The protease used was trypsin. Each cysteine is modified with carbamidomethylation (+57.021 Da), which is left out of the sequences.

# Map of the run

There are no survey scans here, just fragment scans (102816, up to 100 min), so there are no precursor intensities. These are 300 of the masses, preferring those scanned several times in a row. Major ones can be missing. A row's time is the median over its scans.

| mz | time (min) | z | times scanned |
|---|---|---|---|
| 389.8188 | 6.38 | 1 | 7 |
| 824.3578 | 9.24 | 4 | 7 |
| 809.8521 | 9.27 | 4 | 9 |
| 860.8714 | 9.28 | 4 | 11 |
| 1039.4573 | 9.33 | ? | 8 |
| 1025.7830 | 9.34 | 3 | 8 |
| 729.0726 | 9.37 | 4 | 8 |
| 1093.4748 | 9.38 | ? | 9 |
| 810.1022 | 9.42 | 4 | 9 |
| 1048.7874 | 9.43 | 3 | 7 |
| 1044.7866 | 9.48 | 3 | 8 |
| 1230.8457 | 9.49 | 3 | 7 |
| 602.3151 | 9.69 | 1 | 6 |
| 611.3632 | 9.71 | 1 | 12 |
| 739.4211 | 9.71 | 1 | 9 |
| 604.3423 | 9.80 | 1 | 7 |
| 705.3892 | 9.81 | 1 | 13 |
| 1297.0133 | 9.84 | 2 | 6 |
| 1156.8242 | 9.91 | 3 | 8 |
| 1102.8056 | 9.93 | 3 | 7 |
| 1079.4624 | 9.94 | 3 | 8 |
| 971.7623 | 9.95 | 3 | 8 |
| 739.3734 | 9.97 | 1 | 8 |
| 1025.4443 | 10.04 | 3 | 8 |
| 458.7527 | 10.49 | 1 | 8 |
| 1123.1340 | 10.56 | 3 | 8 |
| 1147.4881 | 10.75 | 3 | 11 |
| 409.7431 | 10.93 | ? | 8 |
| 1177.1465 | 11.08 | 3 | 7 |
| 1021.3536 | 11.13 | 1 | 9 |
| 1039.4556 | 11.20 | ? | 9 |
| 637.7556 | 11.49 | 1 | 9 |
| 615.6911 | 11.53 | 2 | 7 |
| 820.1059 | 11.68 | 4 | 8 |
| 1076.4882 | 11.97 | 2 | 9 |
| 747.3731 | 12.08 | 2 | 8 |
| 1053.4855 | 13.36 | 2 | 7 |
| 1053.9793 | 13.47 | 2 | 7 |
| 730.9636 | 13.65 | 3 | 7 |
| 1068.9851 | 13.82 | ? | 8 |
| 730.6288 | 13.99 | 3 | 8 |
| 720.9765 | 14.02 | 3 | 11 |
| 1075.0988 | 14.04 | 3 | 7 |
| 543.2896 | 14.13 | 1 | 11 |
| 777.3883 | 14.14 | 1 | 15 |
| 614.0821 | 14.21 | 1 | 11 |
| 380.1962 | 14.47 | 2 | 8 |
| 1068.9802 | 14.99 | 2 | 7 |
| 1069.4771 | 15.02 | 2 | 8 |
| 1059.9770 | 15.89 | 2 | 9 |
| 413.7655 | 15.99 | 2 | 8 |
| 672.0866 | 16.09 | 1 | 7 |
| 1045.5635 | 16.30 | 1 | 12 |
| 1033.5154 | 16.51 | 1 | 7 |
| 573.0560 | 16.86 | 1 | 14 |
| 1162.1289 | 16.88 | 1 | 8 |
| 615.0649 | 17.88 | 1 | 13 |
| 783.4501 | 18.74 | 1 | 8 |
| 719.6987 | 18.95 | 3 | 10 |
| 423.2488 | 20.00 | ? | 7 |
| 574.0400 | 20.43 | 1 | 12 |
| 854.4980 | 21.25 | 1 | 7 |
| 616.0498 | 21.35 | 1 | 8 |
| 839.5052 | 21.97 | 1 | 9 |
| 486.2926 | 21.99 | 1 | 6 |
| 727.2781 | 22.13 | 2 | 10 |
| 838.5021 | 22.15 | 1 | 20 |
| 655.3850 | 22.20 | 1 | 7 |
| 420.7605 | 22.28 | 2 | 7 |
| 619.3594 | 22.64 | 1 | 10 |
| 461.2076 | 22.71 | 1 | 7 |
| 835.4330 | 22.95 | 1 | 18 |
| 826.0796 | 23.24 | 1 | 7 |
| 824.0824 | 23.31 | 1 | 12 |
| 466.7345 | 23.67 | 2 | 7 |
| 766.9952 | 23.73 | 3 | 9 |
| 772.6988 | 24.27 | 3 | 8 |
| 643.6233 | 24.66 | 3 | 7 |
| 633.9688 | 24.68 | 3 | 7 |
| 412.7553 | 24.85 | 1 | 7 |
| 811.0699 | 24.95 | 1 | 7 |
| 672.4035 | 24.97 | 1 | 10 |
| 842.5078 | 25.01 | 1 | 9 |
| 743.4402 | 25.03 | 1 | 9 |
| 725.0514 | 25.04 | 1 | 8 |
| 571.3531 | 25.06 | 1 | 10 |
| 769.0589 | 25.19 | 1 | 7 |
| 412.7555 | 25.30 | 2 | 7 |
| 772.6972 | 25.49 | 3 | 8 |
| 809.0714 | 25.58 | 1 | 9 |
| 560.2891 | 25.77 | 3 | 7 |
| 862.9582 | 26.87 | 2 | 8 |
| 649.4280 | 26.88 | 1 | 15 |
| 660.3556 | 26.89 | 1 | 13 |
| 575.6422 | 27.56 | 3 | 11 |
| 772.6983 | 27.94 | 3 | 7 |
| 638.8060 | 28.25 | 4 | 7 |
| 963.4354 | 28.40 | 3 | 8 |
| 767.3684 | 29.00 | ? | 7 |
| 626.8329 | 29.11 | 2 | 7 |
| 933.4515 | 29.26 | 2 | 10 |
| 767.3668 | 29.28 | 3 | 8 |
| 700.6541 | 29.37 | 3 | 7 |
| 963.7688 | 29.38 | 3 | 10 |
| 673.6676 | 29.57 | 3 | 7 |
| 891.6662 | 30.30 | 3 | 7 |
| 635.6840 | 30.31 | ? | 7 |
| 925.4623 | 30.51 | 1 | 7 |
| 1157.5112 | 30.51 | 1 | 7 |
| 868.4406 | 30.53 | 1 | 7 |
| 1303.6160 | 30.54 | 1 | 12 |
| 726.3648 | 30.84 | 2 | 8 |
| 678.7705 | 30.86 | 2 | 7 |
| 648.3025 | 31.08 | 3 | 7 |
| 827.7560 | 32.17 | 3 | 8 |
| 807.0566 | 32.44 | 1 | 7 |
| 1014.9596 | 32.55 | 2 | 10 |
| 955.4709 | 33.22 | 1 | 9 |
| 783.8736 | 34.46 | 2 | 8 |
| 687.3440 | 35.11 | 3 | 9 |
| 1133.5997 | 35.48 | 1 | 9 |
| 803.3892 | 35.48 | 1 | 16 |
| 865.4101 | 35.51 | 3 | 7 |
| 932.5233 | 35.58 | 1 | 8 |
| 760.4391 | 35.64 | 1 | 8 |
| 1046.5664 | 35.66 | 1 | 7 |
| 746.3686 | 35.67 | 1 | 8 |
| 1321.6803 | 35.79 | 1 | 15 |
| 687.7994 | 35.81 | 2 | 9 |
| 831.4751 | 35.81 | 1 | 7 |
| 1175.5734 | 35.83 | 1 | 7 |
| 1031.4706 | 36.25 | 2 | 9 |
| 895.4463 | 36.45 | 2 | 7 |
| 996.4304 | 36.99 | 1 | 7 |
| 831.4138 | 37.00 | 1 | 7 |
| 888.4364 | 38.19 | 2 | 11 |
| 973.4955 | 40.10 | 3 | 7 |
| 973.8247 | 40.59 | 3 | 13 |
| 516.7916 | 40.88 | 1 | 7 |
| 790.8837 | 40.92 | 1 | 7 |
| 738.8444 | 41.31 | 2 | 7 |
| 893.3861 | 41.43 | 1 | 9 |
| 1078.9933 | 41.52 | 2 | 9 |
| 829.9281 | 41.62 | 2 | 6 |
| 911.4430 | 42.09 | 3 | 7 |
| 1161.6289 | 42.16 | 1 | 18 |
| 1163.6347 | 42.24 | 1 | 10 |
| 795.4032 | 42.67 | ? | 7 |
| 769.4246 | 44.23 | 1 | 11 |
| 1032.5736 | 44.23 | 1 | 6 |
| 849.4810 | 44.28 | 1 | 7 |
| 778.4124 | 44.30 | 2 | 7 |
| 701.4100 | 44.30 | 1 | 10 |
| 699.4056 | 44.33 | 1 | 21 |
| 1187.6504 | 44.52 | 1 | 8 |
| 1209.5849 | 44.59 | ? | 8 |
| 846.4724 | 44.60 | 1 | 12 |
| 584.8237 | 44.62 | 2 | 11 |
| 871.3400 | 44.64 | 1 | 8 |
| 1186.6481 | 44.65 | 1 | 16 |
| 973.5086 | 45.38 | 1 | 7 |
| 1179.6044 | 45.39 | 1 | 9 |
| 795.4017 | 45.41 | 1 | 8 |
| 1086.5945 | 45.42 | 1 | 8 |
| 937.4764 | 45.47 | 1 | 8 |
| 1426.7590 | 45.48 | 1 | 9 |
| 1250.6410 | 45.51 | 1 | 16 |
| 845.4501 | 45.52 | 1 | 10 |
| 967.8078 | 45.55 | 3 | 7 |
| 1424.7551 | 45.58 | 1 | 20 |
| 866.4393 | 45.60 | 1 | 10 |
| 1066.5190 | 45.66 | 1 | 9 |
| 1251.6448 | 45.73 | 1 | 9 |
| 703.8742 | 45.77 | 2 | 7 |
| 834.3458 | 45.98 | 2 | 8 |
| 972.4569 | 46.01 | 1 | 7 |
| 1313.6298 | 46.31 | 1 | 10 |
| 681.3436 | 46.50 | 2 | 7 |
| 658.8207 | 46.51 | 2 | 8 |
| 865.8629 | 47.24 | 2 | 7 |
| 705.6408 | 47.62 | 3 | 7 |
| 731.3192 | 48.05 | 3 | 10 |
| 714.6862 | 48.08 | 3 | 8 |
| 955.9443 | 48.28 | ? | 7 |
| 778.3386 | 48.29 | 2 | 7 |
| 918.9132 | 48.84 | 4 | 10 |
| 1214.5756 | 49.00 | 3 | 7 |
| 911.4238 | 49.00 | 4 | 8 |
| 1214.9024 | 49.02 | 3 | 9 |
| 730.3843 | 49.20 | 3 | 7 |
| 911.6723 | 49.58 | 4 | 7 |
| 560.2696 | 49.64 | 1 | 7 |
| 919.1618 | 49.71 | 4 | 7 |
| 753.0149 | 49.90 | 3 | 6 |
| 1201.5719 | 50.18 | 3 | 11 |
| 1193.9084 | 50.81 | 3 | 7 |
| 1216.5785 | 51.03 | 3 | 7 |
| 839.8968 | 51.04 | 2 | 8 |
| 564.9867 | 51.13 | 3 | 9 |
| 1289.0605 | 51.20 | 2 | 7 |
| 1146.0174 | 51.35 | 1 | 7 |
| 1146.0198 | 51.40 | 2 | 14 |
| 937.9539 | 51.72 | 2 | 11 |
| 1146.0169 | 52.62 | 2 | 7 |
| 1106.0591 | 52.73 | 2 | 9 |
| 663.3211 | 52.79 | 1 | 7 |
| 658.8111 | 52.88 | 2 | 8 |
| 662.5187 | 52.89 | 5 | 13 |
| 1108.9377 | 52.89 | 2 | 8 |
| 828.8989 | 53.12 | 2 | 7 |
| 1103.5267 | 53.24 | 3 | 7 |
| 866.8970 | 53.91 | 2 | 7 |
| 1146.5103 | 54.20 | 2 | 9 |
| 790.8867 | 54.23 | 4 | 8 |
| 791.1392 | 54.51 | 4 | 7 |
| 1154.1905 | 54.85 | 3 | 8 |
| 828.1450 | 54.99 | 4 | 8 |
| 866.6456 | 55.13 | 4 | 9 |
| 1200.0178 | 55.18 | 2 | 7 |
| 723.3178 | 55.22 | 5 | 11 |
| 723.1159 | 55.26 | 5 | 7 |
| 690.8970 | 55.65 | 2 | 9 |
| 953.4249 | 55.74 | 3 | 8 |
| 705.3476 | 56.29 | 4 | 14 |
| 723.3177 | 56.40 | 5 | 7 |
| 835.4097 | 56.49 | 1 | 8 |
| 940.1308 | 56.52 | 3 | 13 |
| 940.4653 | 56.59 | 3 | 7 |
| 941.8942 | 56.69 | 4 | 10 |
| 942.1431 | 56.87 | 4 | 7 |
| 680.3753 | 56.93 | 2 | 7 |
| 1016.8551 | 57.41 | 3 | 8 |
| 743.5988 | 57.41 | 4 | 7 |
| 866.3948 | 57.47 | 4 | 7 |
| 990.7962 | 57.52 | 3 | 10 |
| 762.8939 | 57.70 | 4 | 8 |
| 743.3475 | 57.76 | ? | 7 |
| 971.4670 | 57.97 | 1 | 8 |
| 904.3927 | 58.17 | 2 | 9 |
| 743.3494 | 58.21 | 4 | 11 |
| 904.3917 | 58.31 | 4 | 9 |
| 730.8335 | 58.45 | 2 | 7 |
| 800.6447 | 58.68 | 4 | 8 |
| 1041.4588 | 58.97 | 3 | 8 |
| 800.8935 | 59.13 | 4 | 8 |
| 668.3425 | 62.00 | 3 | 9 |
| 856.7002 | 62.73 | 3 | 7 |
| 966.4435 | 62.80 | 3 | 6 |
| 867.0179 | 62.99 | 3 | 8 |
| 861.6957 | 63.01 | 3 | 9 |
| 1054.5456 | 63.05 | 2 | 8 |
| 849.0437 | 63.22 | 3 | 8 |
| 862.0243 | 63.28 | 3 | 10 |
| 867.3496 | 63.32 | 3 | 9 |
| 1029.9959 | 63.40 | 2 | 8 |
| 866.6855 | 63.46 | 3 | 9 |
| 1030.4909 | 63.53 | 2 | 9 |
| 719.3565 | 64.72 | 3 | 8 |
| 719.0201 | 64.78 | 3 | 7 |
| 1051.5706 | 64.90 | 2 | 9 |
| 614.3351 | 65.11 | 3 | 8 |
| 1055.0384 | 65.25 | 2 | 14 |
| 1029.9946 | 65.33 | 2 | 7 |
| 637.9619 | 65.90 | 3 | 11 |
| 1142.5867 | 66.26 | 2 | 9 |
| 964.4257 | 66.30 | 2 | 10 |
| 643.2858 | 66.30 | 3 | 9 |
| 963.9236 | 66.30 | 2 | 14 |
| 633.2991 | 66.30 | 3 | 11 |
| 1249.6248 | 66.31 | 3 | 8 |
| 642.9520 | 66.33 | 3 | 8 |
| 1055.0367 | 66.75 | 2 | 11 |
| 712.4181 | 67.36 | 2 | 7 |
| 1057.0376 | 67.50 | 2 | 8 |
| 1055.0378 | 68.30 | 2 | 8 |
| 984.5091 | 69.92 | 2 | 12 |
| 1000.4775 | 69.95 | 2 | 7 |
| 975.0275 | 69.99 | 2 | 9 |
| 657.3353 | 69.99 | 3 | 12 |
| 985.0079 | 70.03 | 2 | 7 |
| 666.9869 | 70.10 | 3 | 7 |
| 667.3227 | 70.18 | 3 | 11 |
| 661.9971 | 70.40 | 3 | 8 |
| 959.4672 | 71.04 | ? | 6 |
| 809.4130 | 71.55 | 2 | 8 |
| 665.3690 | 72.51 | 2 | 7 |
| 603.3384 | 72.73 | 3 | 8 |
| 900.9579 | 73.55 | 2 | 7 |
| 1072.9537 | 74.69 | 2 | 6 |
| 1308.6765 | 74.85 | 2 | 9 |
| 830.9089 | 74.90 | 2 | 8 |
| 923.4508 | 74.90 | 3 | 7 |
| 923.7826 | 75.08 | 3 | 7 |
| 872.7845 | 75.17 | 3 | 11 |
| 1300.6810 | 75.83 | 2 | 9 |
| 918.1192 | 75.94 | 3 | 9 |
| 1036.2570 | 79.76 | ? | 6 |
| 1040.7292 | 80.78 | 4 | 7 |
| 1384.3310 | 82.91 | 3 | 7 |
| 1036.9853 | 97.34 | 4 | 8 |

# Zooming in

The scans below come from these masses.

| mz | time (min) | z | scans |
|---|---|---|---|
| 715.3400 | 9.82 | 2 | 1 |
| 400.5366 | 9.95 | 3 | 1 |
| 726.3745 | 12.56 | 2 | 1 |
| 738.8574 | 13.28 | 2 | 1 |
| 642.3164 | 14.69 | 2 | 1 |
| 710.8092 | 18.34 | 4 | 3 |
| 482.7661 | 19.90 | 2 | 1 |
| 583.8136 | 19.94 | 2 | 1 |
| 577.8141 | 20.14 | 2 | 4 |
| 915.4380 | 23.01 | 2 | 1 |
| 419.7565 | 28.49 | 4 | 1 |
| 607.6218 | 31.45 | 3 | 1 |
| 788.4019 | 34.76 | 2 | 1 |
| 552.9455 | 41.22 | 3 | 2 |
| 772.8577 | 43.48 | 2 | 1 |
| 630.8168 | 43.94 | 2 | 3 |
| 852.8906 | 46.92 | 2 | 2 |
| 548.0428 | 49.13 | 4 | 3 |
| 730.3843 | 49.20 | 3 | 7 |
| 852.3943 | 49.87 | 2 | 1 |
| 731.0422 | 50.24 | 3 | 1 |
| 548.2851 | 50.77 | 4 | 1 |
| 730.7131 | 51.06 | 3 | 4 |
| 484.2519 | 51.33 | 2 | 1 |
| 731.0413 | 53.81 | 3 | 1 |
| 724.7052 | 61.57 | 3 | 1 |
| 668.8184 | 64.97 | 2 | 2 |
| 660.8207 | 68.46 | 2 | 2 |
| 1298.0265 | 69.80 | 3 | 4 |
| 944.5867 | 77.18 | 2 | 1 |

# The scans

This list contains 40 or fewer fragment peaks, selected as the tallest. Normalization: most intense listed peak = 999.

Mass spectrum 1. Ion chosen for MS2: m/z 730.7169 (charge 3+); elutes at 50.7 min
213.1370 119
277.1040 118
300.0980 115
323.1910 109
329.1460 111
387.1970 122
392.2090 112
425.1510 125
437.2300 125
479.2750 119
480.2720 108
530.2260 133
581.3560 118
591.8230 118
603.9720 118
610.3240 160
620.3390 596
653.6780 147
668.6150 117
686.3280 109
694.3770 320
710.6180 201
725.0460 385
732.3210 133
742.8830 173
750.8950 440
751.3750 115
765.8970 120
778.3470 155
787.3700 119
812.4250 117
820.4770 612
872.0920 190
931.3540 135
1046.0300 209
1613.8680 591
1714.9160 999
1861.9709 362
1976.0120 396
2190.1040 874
Best candidate: VN[Deamidated]NFTLNFGPQHPAAHGVLR
Estimated confidence: toss-up
Also possible: VNN[Deamidated]FTLNFGPQHPAAHGVLR - toss-up
Labelled peaks, taking the likeliest candidate: {"329.15": "b3", "479.28": "y9^2", "581.36": "y5", "591.82": "y11^2", "620.34": "y12^2", "750.90": "y14^2", "787.37": "b7-NH3", "820.48": "y8", "1046.03": "y19^2", "1613.87": "y15", "1714.92": "y16", "1861.97": "y17", "1976.01": "y18"}

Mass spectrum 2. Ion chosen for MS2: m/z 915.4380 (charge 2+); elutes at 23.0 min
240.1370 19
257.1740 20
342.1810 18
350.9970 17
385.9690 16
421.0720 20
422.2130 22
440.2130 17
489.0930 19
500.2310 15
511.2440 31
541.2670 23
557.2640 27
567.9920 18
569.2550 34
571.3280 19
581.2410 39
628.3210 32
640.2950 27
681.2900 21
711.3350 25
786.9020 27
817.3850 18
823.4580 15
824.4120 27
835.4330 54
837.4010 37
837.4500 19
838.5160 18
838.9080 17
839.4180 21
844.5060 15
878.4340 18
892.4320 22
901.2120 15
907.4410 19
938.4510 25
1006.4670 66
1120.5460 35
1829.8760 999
Best candidate: [Gln->pyro-Glu]-QKAEEAAIGGPITSSGGHH
Estimated confidence: very likely
Labelled peaks: {"240.14": "b2", "440.21": "b4", "569.26": "b5", "581.24": "y6", "640.30": "b6", "711.34": "b7", "824.41": "b8", "892.43": "y9", "938.45": "b10", "1006.47": "y11", "1829.88": "parent"}

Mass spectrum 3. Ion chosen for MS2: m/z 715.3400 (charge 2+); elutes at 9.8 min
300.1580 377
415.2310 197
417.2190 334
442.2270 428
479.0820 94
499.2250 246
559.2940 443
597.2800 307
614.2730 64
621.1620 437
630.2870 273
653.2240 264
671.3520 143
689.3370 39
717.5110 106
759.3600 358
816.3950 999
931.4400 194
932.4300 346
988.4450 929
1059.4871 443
Best candidate: VAEAAGDGAEAAGGQR
Estimated confidence: near certain
Labelled peaks: {"300.16": "b3", "417.22": "y4", "442.23": "b5", "559.29": "y6", "614.27": "b7", "630.29": "y14^2", "759.36": "y8", "816.40": "y9", "931.44": "y10", "988.45": "y11", "1059.49": "y12"}

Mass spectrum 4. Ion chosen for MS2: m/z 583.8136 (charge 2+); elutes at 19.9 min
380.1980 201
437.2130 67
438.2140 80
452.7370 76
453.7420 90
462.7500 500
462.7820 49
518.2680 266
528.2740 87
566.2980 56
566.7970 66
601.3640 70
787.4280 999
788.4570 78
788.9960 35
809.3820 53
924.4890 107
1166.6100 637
Best candidate: LEHGEELLAR
Estimated confidence: very likely
Labelled peaks: {"380.20": "b3", "437.21": "b4", "453.74": "y8-H2O^2", "462.75": "y8^2", "518.27": "y9-H2O^2", "601.36": "y5", "787.43": "y7", "924.49": "y8", "1166.61": "parent"}

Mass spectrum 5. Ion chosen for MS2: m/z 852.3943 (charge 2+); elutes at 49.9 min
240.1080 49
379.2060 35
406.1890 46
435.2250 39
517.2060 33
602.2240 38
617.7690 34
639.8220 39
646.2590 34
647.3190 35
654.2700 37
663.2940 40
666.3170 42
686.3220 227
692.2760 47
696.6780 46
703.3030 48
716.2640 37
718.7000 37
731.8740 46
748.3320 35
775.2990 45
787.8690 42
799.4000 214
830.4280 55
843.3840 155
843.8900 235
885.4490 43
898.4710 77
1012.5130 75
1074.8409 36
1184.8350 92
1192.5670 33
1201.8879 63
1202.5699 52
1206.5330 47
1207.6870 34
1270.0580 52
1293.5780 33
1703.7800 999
Best candidate: EGWN[Deamidated]GFNVIHDTASR
Estimated confidence: likely
Labelled peaks: {"666.32": "y12^2", "686.32": "y6", "787.87": "y14^2", "799.40": "y7", "843.38": "parent-H2O^2", "843.89": "parent-H2O^2 13C", "898.47": "y8", "1012.51": "y9", "1703.78": "parent"}

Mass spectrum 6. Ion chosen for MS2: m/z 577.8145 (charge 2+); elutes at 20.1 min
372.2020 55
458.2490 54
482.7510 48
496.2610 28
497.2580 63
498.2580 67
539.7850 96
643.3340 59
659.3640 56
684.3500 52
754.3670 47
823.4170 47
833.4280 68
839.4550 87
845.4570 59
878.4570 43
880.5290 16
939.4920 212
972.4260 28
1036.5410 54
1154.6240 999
Best candidate: SKTTQIWYK
Estimated confidence: very likely
Labelled peaks: {"496.26": "y3", "659.36": "b6", "845.46": "b7", "939.49": "y7", "1154.62": "parent"}

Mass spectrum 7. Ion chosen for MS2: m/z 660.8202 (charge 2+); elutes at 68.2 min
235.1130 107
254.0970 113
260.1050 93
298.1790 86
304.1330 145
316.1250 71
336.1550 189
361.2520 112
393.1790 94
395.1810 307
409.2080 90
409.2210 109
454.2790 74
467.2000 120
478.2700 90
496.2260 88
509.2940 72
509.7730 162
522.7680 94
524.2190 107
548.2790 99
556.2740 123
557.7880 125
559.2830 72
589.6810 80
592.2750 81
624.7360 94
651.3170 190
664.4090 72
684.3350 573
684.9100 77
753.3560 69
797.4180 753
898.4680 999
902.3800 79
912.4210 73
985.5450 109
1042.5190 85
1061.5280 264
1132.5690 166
Best candidate: GMAYTLGAFFDK
Estimated confidence: near certain
Labelled peaks: {"260.11": "b3", "336.16": "internal AYT", "409.21": "y3", "524.22": "b5", "556.27": "y4", "557.79": "y10-H2O^2", "684.34": "y6", "797.42": "y7", "898.47": "y8", "912.42": "b9", "1061.53": "y9", "1132.57": "y10"}

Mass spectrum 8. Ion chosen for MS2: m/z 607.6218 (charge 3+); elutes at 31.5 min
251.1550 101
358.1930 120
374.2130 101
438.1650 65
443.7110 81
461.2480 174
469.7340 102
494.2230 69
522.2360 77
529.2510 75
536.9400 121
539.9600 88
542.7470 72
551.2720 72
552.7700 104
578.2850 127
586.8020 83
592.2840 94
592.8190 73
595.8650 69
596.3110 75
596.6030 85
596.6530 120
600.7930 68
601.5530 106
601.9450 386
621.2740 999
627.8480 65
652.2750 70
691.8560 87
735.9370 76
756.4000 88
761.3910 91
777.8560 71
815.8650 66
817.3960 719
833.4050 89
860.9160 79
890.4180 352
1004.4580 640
Best candidate: LHFNTYGGNPVCSAAGR
Estimated confidence: very likely
Labelled peaks: {"251.16": "b2", "374.21": "y4", "461.25": "y5", "494.22": "b9-NH3^2", "542.75": "b10-NH3^2", "592.28": "b11-NH3^2", "600.79": "b11^2", "601.95": "parent-NH3^3", "621.27": "y6", "817.40": "y8", "833.41": "b7", "890.42": "b8", "1004.46": "b9"}

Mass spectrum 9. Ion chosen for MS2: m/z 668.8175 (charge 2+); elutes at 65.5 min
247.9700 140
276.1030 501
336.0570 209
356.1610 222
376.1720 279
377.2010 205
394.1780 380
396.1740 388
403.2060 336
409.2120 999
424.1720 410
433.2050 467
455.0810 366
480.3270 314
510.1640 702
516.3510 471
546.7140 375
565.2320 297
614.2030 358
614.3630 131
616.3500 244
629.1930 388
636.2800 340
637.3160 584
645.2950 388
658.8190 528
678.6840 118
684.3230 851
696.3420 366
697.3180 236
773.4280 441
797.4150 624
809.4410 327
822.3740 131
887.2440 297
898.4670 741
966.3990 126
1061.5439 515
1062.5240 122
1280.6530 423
Against scan 7, the neutral mass is about 15.99 Da heavier. Recurring here: scan 7's y3, y6, y7, y8 and y9. Shifted by that mass: scan 7's b3 to 276.10.
Best candidate: GM[Oxidation]AYTLGAFFDK
Estimated confidence: very likely
Labelled peaks: {"276.10": "b3", "409.21": "y3", "684.32": "y6", "797.42": "y7", "898.47": "y8", "1061.54": "y9"}

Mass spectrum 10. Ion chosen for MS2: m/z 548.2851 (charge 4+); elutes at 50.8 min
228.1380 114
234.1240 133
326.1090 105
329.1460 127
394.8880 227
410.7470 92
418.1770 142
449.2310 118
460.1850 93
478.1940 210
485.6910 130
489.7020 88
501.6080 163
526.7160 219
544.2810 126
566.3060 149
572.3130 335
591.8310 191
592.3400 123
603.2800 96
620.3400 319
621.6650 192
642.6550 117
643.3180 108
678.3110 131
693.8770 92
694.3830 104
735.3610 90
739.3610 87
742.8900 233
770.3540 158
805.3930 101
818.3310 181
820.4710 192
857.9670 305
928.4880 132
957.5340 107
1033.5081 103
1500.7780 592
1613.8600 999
Best candidate: VN[Deamidated]NFTLNFGPQHPAAHGVLR
Estimated confidence: likely
Also possible: VNN[Deamidated]FTLNFGPQHPAAHGVLR - long shot
Labelled peaks, taking the likeliest candidate: {"329.15": "b3", "394.89": "y11^3", "410.75": "y8^2", "478.19": "internal N[Deamidated]NFT", "572.31": "y16^3", "591.83": "y11^2", "620.34": "y12^2", "693.88": "y13^2", "694.38": "y13^2 13C", "805.39": "b15^2", "820.47": "y8", "857.97": "y16^2", "957.53": "y9", "1500.78": "y14", "1613.86": "y15"}

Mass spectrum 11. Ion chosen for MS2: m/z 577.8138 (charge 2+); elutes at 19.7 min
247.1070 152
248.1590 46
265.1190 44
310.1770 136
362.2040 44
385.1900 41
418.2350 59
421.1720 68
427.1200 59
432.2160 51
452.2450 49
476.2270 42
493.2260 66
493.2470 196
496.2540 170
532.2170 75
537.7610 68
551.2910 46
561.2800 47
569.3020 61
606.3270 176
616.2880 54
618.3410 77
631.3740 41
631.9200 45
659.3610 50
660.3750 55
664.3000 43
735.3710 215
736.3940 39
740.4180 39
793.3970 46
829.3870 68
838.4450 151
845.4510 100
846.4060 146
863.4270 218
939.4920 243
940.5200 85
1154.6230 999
The same precursor as scan 6 and at about the same time. Shared peaks include that scan's b7, y3 and y7.
Best candidate: SKTTQIWYK
Estimated confidence: near certain
Labelled peaks: {"310.18": "y2", "418.24": "b4", "496.25": "y3", "569.30": "parent-NH3^2", "838.45": "y6", "845.45": "b7", "939.49": "y7", "1154.62": "parent"}

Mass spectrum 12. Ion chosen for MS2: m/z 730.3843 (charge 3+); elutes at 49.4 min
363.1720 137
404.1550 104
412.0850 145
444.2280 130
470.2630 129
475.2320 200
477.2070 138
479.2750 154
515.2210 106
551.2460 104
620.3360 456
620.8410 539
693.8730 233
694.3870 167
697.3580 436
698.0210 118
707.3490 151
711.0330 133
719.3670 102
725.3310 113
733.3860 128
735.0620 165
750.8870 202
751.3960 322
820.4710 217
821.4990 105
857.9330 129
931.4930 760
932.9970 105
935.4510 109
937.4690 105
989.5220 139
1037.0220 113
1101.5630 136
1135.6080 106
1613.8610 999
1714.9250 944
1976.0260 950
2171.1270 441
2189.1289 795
Best candidate: VNNFTLNFGPQHPAAHGVLR
Estimated confidence: very likely
Labelled peaks: {"475.23": "b4", "477.21": "internal NNFT", "479.28": "y9^2", "620.34": "y12^2", "620.84": "y12^2 13C", "693.87": "y13^2", "697.36": "y19^3", "750.89": "y14^2", "820.47": "y8", "931.49": "y17^2", "1037.02": "y19-NH3^2", "1613.86": "y15", "1714.93": "y16", "1976.03": "y18", "2189.13": "parent"}

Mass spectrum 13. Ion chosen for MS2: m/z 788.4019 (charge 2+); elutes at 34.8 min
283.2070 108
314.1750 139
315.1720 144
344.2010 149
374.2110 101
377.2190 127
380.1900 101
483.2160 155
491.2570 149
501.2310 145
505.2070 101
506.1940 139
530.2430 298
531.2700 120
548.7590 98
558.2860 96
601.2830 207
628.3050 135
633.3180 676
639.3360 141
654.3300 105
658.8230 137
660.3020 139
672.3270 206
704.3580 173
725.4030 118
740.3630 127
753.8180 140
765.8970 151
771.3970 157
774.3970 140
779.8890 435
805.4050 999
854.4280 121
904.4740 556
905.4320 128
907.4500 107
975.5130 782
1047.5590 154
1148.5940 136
Best candidate: LEADTAAVTAAADAASK
Estimated confidence: very likely
Labelled peaks: {"314.18": "b3", "530.24": "b5", "601.28": "b6", "633.32": "y7", "658.82": "y15-NH3^2", "672.33": "b7", "704.36": "y8", "771.40": "b8", "779.89": "parent-NH3^2", "805.41": "y9", "854.43": "b9-H2O", "904.47": "y10", "975.51": "y11"}

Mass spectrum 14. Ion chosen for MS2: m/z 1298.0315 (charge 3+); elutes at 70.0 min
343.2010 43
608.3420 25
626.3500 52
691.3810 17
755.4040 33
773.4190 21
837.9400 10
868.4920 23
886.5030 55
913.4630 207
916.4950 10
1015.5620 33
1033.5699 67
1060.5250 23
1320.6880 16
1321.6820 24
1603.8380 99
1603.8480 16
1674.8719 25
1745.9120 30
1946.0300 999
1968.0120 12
Best candidate: VYRGLLKTTM[Oxidation]DPNDVILATHASVDNLLHLSGLLER picked at isotope +1
Estimated confidence: long shot
Also possible: VPMGKVPHLWGQSLYILSSLLAEGFLAAGEIDPLNR - long shot; VYRGLLKTTM[Oxidation]DPN[Deamidated]DVILATHASVDNLLHLSGLLER - long shot; VYRGLLKTTM[Oxidation]DPNDVILATHASVDN[Deamidated]LLHLSGLLER - long shot
Labelled peaks, taking the likeliest candidate: {"343.20": "b6-NH3^2", "1946.03": "b17"}

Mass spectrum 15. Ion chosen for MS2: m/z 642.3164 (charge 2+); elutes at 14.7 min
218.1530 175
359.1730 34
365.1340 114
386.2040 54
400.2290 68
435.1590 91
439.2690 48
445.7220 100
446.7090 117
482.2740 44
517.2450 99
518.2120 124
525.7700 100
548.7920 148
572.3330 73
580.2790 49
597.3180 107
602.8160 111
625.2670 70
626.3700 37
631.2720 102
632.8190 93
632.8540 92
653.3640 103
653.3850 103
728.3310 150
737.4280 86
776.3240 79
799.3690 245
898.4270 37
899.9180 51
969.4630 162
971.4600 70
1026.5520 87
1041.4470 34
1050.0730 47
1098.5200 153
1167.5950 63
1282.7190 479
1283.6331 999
Best candidate: GKEAVAMESYAK
Estimated confidence: near certain
Labelled peaks: {"218.15": "y2", "386.20": "b4", "728.33": "y6", "799.37": "y7", "898.43": "y8", "969.46": "y9", "1098.52": "y10", "1283.63": "parent"}

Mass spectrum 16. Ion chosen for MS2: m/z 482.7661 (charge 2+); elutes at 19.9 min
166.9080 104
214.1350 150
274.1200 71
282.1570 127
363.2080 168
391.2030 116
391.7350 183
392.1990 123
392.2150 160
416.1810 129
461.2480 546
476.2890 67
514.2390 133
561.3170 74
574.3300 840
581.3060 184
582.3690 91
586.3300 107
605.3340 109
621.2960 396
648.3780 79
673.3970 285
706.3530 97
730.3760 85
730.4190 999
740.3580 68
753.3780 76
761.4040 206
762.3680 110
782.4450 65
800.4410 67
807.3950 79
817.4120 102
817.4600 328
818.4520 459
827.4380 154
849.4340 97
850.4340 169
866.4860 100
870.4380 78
Best candidate: FSGVITQGR
Estimated confidence: near certain
Labelled peaks: {"274.12": "b3-H2O", "391.20": "b4", "461.25": "y4", "574.33": "y5", "605.33": "b6", "673.40": "y6", "730.42": "y7", "800.44": "y8-NH3", "817.46": "y8"}

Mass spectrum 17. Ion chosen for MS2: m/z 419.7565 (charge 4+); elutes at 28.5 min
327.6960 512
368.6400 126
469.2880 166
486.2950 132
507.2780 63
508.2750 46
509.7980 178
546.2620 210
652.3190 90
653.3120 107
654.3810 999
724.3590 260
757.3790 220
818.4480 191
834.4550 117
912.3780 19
Best candidate: LVRNRGALAALPPAEK
Estimated confidence: toss-up
Labelled peaks: {"327.70": "y6^2", "654.38": "y6"}

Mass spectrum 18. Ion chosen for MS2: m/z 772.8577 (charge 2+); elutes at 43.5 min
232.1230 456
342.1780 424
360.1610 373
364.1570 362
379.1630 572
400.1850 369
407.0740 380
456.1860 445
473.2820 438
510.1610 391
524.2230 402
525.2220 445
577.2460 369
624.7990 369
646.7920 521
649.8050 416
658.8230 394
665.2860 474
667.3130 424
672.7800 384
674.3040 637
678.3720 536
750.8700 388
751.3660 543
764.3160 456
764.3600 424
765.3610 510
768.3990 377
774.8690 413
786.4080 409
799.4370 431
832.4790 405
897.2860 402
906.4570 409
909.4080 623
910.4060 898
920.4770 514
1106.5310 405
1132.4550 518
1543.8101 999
Best candidate: VMEYINRLDNYD
Estimated confidence: toss-up
Labelled peaks: {"360.16": "b3", "624.80": "b10^2", "906.46": "b7", "909.41": "y7"}

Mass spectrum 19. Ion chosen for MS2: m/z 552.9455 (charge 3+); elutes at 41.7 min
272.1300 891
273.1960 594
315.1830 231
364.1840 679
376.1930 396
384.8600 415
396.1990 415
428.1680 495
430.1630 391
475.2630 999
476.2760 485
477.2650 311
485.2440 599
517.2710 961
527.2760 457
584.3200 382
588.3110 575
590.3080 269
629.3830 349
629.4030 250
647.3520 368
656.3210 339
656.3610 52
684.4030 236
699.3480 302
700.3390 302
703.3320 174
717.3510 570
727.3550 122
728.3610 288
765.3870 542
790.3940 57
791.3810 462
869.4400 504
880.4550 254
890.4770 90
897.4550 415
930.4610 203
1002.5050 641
Best candidate: LAAEAEAAAAAEAEAAAR
Estimated confidence: very likely
Labelled peaks: {"517.27": "y5", "588.31": "y6", "656.32": "b7", "699.35": "y7-H2O", "717.35": "y7", "727.36": "b8", "869.44": "b10", "930.46": "y10"}

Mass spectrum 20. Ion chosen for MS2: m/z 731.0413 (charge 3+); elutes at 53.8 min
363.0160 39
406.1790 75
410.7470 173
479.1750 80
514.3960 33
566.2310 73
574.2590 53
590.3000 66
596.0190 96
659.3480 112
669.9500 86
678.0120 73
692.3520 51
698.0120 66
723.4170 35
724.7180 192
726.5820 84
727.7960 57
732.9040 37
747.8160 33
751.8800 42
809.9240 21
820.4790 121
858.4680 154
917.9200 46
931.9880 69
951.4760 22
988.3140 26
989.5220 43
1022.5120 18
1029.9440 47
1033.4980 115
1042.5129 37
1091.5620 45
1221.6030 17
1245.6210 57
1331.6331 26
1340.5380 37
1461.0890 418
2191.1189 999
Best candidate: VNN[Deamidated]FTLNFGPQ[Deamidated]HPAAHGVLR
Estimated confidence: long shot
Also possible: VNN[Deamidated]FTLN[Deamidated]FGPQHPAAHGVLR - long shot; VN[Deamidated]NFTLNFGPQ[Deamidated]HPAAHGVLR - long shot; VN[Deamidated]NFTLN[Deamidated]FGPQHPAAHGVLR - long shot
Labelled peaks, taking the likeliest candidate: {"410.75": "y8^2", "723.42": "y7", "820.48": "y8", "858.47": "y16^2", "931.99": "y17^2", "951.48": "b8", "989.52": "y18^2", "2191.12": "parent"}

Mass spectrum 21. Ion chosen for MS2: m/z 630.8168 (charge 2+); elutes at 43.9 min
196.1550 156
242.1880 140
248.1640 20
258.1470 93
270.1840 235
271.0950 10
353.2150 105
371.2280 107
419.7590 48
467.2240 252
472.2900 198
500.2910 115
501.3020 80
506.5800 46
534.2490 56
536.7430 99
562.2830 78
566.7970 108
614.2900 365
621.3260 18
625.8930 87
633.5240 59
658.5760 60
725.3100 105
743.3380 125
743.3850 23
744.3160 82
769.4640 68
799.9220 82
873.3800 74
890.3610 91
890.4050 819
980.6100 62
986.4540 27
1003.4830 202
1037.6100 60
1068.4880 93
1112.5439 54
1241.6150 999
Best candidate: EKLFEFYER
Estimated confidence: near certain
Labelled peaks: {"242.19": "internal KL", "258.15": "b2", "353.22": "b3-H2O", "371.23": "b3", "467.22": "y3", "500.29": "b4-H2O", "614.29": "y4", "743.34": "y5", "873.38": "y6-NH3", "890.41": "y6", "986.45": "y7-NH3", "1003.48": "y7", "1068.49": "b8-H2O"}

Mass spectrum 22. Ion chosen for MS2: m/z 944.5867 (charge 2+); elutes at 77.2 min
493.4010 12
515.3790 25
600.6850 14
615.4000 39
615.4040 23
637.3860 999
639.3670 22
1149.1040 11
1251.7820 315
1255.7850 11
Best candidate: RNPVVAIPVVVARLEQK
Estimated confidence: toss-up
Labelled peaks: {"637.39": "b6", "1251.78": "y11"}

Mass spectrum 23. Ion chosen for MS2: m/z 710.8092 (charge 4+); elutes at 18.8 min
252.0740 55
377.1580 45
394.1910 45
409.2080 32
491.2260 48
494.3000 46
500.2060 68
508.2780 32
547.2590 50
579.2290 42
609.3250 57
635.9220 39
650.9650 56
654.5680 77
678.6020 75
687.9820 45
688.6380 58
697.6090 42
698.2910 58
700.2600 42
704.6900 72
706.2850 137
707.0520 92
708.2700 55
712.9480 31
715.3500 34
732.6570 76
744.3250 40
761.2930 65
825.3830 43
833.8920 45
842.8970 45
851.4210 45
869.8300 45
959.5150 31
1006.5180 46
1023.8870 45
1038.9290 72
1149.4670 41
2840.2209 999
Best candidate: GAGAHHDDEHEEEEHGPAQTPTVFDK
Estimated confidence: very likely
Labelled peaks: {"394.19": "b5", "409.21": "y3", "508.28": "y4", "609.33": "y5", "635.92": "b18^3", "650.97": "y17^3", "678.60": "b19^3", "761.29": "b8", "833.89": "y15-H2O^2", "842.90": "y15^2", "1006.52": "y9", "2840.22": "parent"}

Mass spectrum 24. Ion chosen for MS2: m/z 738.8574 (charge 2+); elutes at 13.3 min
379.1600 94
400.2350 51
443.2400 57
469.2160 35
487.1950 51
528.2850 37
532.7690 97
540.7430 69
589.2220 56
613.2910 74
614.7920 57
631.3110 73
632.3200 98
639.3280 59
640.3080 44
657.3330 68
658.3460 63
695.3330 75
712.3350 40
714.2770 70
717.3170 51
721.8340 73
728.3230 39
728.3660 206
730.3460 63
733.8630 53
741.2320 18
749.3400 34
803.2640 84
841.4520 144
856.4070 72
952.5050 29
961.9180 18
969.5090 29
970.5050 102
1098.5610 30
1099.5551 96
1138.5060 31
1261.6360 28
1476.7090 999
Best candidate: SQYEQLAEQN[Ammonia-loss]RK
Estimated confidence: toss-up
Also possible: SQYEQLAEQ[Ammonia-loss]NRK - long shot
Labelled peaks, taking the likeliest candidate: {"379.16": "b3", "400.24": "y3", "528.29": "y4", "631.31": "y10^2", "639.33": "y5-H2O", "640.31": "y5-NH3", "657.33": "y5", "695.33": "y11^2", "728.37": "y6", "730.35": "parent-NH3^2", "749.34": "b6", "841.45": "y7", "969.51": "y8", "1098.56": "y9", "1261.64": "y10", "1476.71": "parent"}

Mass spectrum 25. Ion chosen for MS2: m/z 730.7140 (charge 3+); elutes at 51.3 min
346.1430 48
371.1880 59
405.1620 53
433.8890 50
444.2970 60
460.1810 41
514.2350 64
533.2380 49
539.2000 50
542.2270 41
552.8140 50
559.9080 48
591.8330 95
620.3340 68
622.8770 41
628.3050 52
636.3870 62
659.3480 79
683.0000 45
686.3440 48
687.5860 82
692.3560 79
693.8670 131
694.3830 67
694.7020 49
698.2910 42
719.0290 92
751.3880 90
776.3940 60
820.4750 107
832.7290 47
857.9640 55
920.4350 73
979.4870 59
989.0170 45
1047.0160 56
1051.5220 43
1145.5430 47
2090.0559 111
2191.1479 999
Compared with scan 12, the neutral mass is about 0.99 Da heavier. Shared peaks include scan 12's y8, y12^2 and y13^2. Moved by the same mass, divided by the ion's charge: that scan's y14^2 to 751.39.
Best candidate: VNNFTLN[Deamidated]FGPQHPAAHGVLR
Estimated confidence: toss-up
Also possible: VNN[Deamidated]FTLNFGPQHPAAHGVLR - long shot; VN[Deamidated]NFTLNFGPQHPAAHGVLR - long shot
Labelled peaks, taking the likeliest candidate: {"444.30": "y4", "591.83": "y11^2", "620.33": "y12^2", "693.87": "y13^2", "751.39": "y14^2", "820.48": "y8", "989.02": "y18^2"}

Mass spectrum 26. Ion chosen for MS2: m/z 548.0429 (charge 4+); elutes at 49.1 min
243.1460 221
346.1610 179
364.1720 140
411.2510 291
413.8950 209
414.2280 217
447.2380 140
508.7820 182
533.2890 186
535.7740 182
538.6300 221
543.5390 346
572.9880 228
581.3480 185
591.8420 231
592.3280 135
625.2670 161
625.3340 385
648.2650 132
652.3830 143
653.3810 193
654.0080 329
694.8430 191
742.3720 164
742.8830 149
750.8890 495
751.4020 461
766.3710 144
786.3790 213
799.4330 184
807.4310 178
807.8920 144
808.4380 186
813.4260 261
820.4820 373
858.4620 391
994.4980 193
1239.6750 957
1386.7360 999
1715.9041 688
Best candidate: VNNFTLNFGPQHPAAHGVLR
Estimated confidence: very likely
Labelled peaks: {"413.90": "y12^3", "414.23": "y12^3 13C", "538.63": "y15^3", "543.54": "parent-H2O^4", "581.35": "y5", "652.38": "y6", "742.37": "y14-NH3^2", "750.89": "y14^2", "786.38": "b7-NH3", "807.43": "y15^2", "820.48": "y8", "1239.68": "y12", "1386.74": "y13"}

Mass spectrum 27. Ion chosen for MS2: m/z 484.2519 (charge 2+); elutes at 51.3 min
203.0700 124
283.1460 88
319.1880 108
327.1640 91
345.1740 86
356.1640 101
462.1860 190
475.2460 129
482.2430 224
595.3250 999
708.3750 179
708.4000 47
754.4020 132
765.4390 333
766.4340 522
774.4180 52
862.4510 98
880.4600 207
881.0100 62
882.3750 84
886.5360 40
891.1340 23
Best candidate: SDGLIGFMK
Estimated confidence: near certain
Labelled peaks: {"203.07": "b2", "475.25": "parent-H2O^2", "482.24": "y4", "595.33": "y5", "708.40": "y6", "765.44": "y7", "862.45": "y8-H2O", "880.46": "y8"}

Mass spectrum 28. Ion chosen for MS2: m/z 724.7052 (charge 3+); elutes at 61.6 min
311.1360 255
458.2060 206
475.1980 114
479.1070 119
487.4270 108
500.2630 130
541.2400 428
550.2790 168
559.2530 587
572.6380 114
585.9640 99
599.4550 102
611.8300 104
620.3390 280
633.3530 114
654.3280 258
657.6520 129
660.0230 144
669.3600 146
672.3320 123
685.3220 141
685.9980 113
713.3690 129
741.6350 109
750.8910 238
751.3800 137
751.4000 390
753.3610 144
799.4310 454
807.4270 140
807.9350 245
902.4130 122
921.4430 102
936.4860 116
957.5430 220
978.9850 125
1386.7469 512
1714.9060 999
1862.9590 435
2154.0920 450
Best candidate: VN[Ammonia-loss]NFTLNFGPQHPAAHGVLR
Estimated confidence: long shot
Also possible: VNN[Ammonia-loss]FTLNFGPQHPAAHGVLR - long shot
Labelled peaks, taking the likeliest candidate: {"311.14": "b3", "458.21": "b4", "541.24": "b5-H2O", "559.25": "b5", "611.83": "y12-NH3^2", "620.34": "y12^2", "654.33": "b6-H2O", "672.33": "b6", "750.89": "y14^2", "807.43": "y15^2", "807.94": "y15^2 13C", "957.54": "y9", "1386.75": "y13", "1714.91": "y16"}

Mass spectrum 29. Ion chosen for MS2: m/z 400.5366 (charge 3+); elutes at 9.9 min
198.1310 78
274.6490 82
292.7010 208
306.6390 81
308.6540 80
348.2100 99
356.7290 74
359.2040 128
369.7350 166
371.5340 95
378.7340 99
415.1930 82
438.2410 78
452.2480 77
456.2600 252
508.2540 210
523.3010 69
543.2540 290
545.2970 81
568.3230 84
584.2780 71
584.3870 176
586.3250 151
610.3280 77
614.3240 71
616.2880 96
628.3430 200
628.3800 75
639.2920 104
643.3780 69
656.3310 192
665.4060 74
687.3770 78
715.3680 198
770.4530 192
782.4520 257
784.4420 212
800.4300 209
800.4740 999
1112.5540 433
Best candidate: SPDGKVCPPSR
Estimated confidence: near certain
Labelled peaks: {"359.20": "y3", "456.26": "y4", "508.25": "y9^2", "616.29": "y5", "1112.55": "y10"}

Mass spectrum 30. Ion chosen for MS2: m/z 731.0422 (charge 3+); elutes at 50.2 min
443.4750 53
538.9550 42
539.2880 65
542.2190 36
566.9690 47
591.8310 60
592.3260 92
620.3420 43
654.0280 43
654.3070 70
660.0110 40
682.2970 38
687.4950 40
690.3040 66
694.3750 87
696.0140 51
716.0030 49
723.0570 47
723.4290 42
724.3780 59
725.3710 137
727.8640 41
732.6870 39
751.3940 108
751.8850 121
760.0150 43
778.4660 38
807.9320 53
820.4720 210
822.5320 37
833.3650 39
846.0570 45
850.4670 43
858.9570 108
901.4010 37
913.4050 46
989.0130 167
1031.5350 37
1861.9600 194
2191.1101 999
Best candidate: VN[Deamidated]NFTLN[Deamidated]FGPQHPAAHGVLR
Estimated confidence: likely
Also possible: VN[Deamidated]NFTLNFGPQ[Deamidated]HPAAHGVLR - long shot
Labelled peaks, taking the likeliest candidate: {"591.83": "y11^2", "620.34": "y12^2", "723.43": "y7", "725.37": "parent-NH3^3", "751.39": "y14^2", "807.93": "y15^2", "989.01": "y18^2", "2191.11": "parent"}

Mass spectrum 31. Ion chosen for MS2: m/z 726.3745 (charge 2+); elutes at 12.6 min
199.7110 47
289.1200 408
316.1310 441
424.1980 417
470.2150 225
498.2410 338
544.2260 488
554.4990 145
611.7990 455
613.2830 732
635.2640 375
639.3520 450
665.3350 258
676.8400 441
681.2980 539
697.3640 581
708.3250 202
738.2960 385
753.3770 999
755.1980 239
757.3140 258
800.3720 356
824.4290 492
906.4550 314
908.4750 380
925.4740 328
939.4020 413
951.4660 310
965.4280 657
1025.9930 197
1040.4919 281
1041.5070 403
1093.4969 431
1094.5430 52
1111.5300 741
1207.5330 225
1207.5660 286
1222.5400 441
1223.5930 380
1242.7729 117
Best candidate: VLQADTAGGHAFHK
Estimated confidence: very likely
Labelled peaks: {"676.84": "y13^2", "753.38": "y7", "824.43": "y8", "925.47": "y9", "1040.49": "y10", "1111.53": "y11"}

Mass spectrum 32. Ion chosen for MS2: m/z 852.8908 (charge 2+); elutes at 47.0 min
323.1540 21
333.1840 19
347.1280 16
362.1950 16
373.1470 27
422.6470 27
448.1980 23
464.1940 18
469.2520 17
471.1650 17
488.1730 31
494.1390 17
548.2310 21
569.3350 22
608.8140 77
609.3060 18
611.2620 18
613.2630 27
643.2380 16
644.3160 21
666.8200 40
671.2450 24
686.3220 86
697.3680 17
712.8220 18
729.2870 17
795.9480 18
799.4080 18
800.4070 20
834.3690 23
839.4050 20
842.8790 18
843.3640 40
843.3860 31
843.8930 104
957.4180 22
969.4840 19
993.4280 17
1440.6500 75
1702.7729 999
Best candidate: unknown

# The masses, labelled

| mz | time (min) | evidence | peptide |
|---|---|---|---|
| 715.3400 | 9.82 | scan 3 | VAEAAGDGAEAAGGQR |
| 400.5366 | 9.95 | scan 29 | SPDGKVCPPSR |
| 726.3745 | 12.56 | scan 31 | VLQADTAGGHAFHK |
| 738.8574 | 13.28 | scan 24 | SQYEQLAEQN[Ammonia-loss]RK (uncertain) |
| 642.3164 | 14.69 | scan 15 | GKEAVAMESYAK |
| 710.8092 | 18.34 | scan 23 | GAGAHHDDEHEEEEHGPAQTPTVFDK |
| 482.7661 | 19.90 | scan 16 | FSGVITQGR |
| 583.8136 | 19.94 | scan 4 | LEHGEELLAR |
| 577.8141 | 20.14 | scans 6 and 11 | SKTTQIWYK |
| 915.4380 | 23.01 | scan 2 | [Gln->pyro-Glu]-QKAEEAAIGGPITSSGGHH |
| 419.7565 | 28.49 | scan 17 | LVRNRGALAALPPAEK (uncertain) |
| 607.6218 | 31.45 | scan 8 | LHFNTYGGNPVCSAAGR |
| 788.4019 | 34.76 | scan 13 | LEADTAAVTAAADAASK |
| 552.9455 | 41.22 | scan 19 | LAAEAEAAAAAEAEAAAR |
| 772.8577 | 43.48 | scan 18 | VMEYINRLDNYD (uncertain) |
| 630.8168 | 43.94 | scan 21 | EKLFEFYER |
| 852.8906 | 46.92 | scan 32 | unlabelled |
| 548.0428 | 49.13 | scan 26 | VNNFTLNFGPQHPAAHGVLR |
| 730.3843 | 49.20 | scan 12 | VNNFTLNFGPQHPAAHGVLR |
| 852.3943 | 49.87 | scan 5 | EGWN[Deamidated]GFNVIHDTASR (uncertain) |
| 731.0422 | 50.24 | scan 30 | VN[Deamidated]NFTLN[Deamidated]FGPQHPAAHGVLR (site uncertain) |
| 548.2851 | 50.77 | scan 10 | VN[Deamidated]NFTLNFGPQHPAAHGVLR (site uncertain) |
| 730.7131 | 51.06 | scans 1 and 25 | VN[Deamidated]NFTLNFGPQHPAAHGVLR (site uncertain) |
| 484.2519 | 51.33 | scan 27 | SDGLIGFMK |
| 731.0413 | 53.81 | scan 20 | VNN[Deamidated]FTLNFGPQ[Deamidated]HPAAHGVLR (only a guess) |
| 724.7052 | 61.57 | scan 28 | VN[Ammonia-loss]NFTLNFGPQHPAAHGVLR (only a guess) |
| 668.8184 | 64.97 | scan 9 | GM[Oxidation]AYTLGAFFDK |
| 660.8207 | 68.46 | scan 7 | GMAYTLGAFFDK |
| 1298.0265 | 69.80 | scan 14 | VYRGLLKTTM[Oxidation]DPNDVILATHASVDNLLHLSGLLER picked at isotope +1 (only a guess) |
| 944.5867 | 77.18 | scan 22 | RNPVVAIPVVVARLEQK (uncertain) |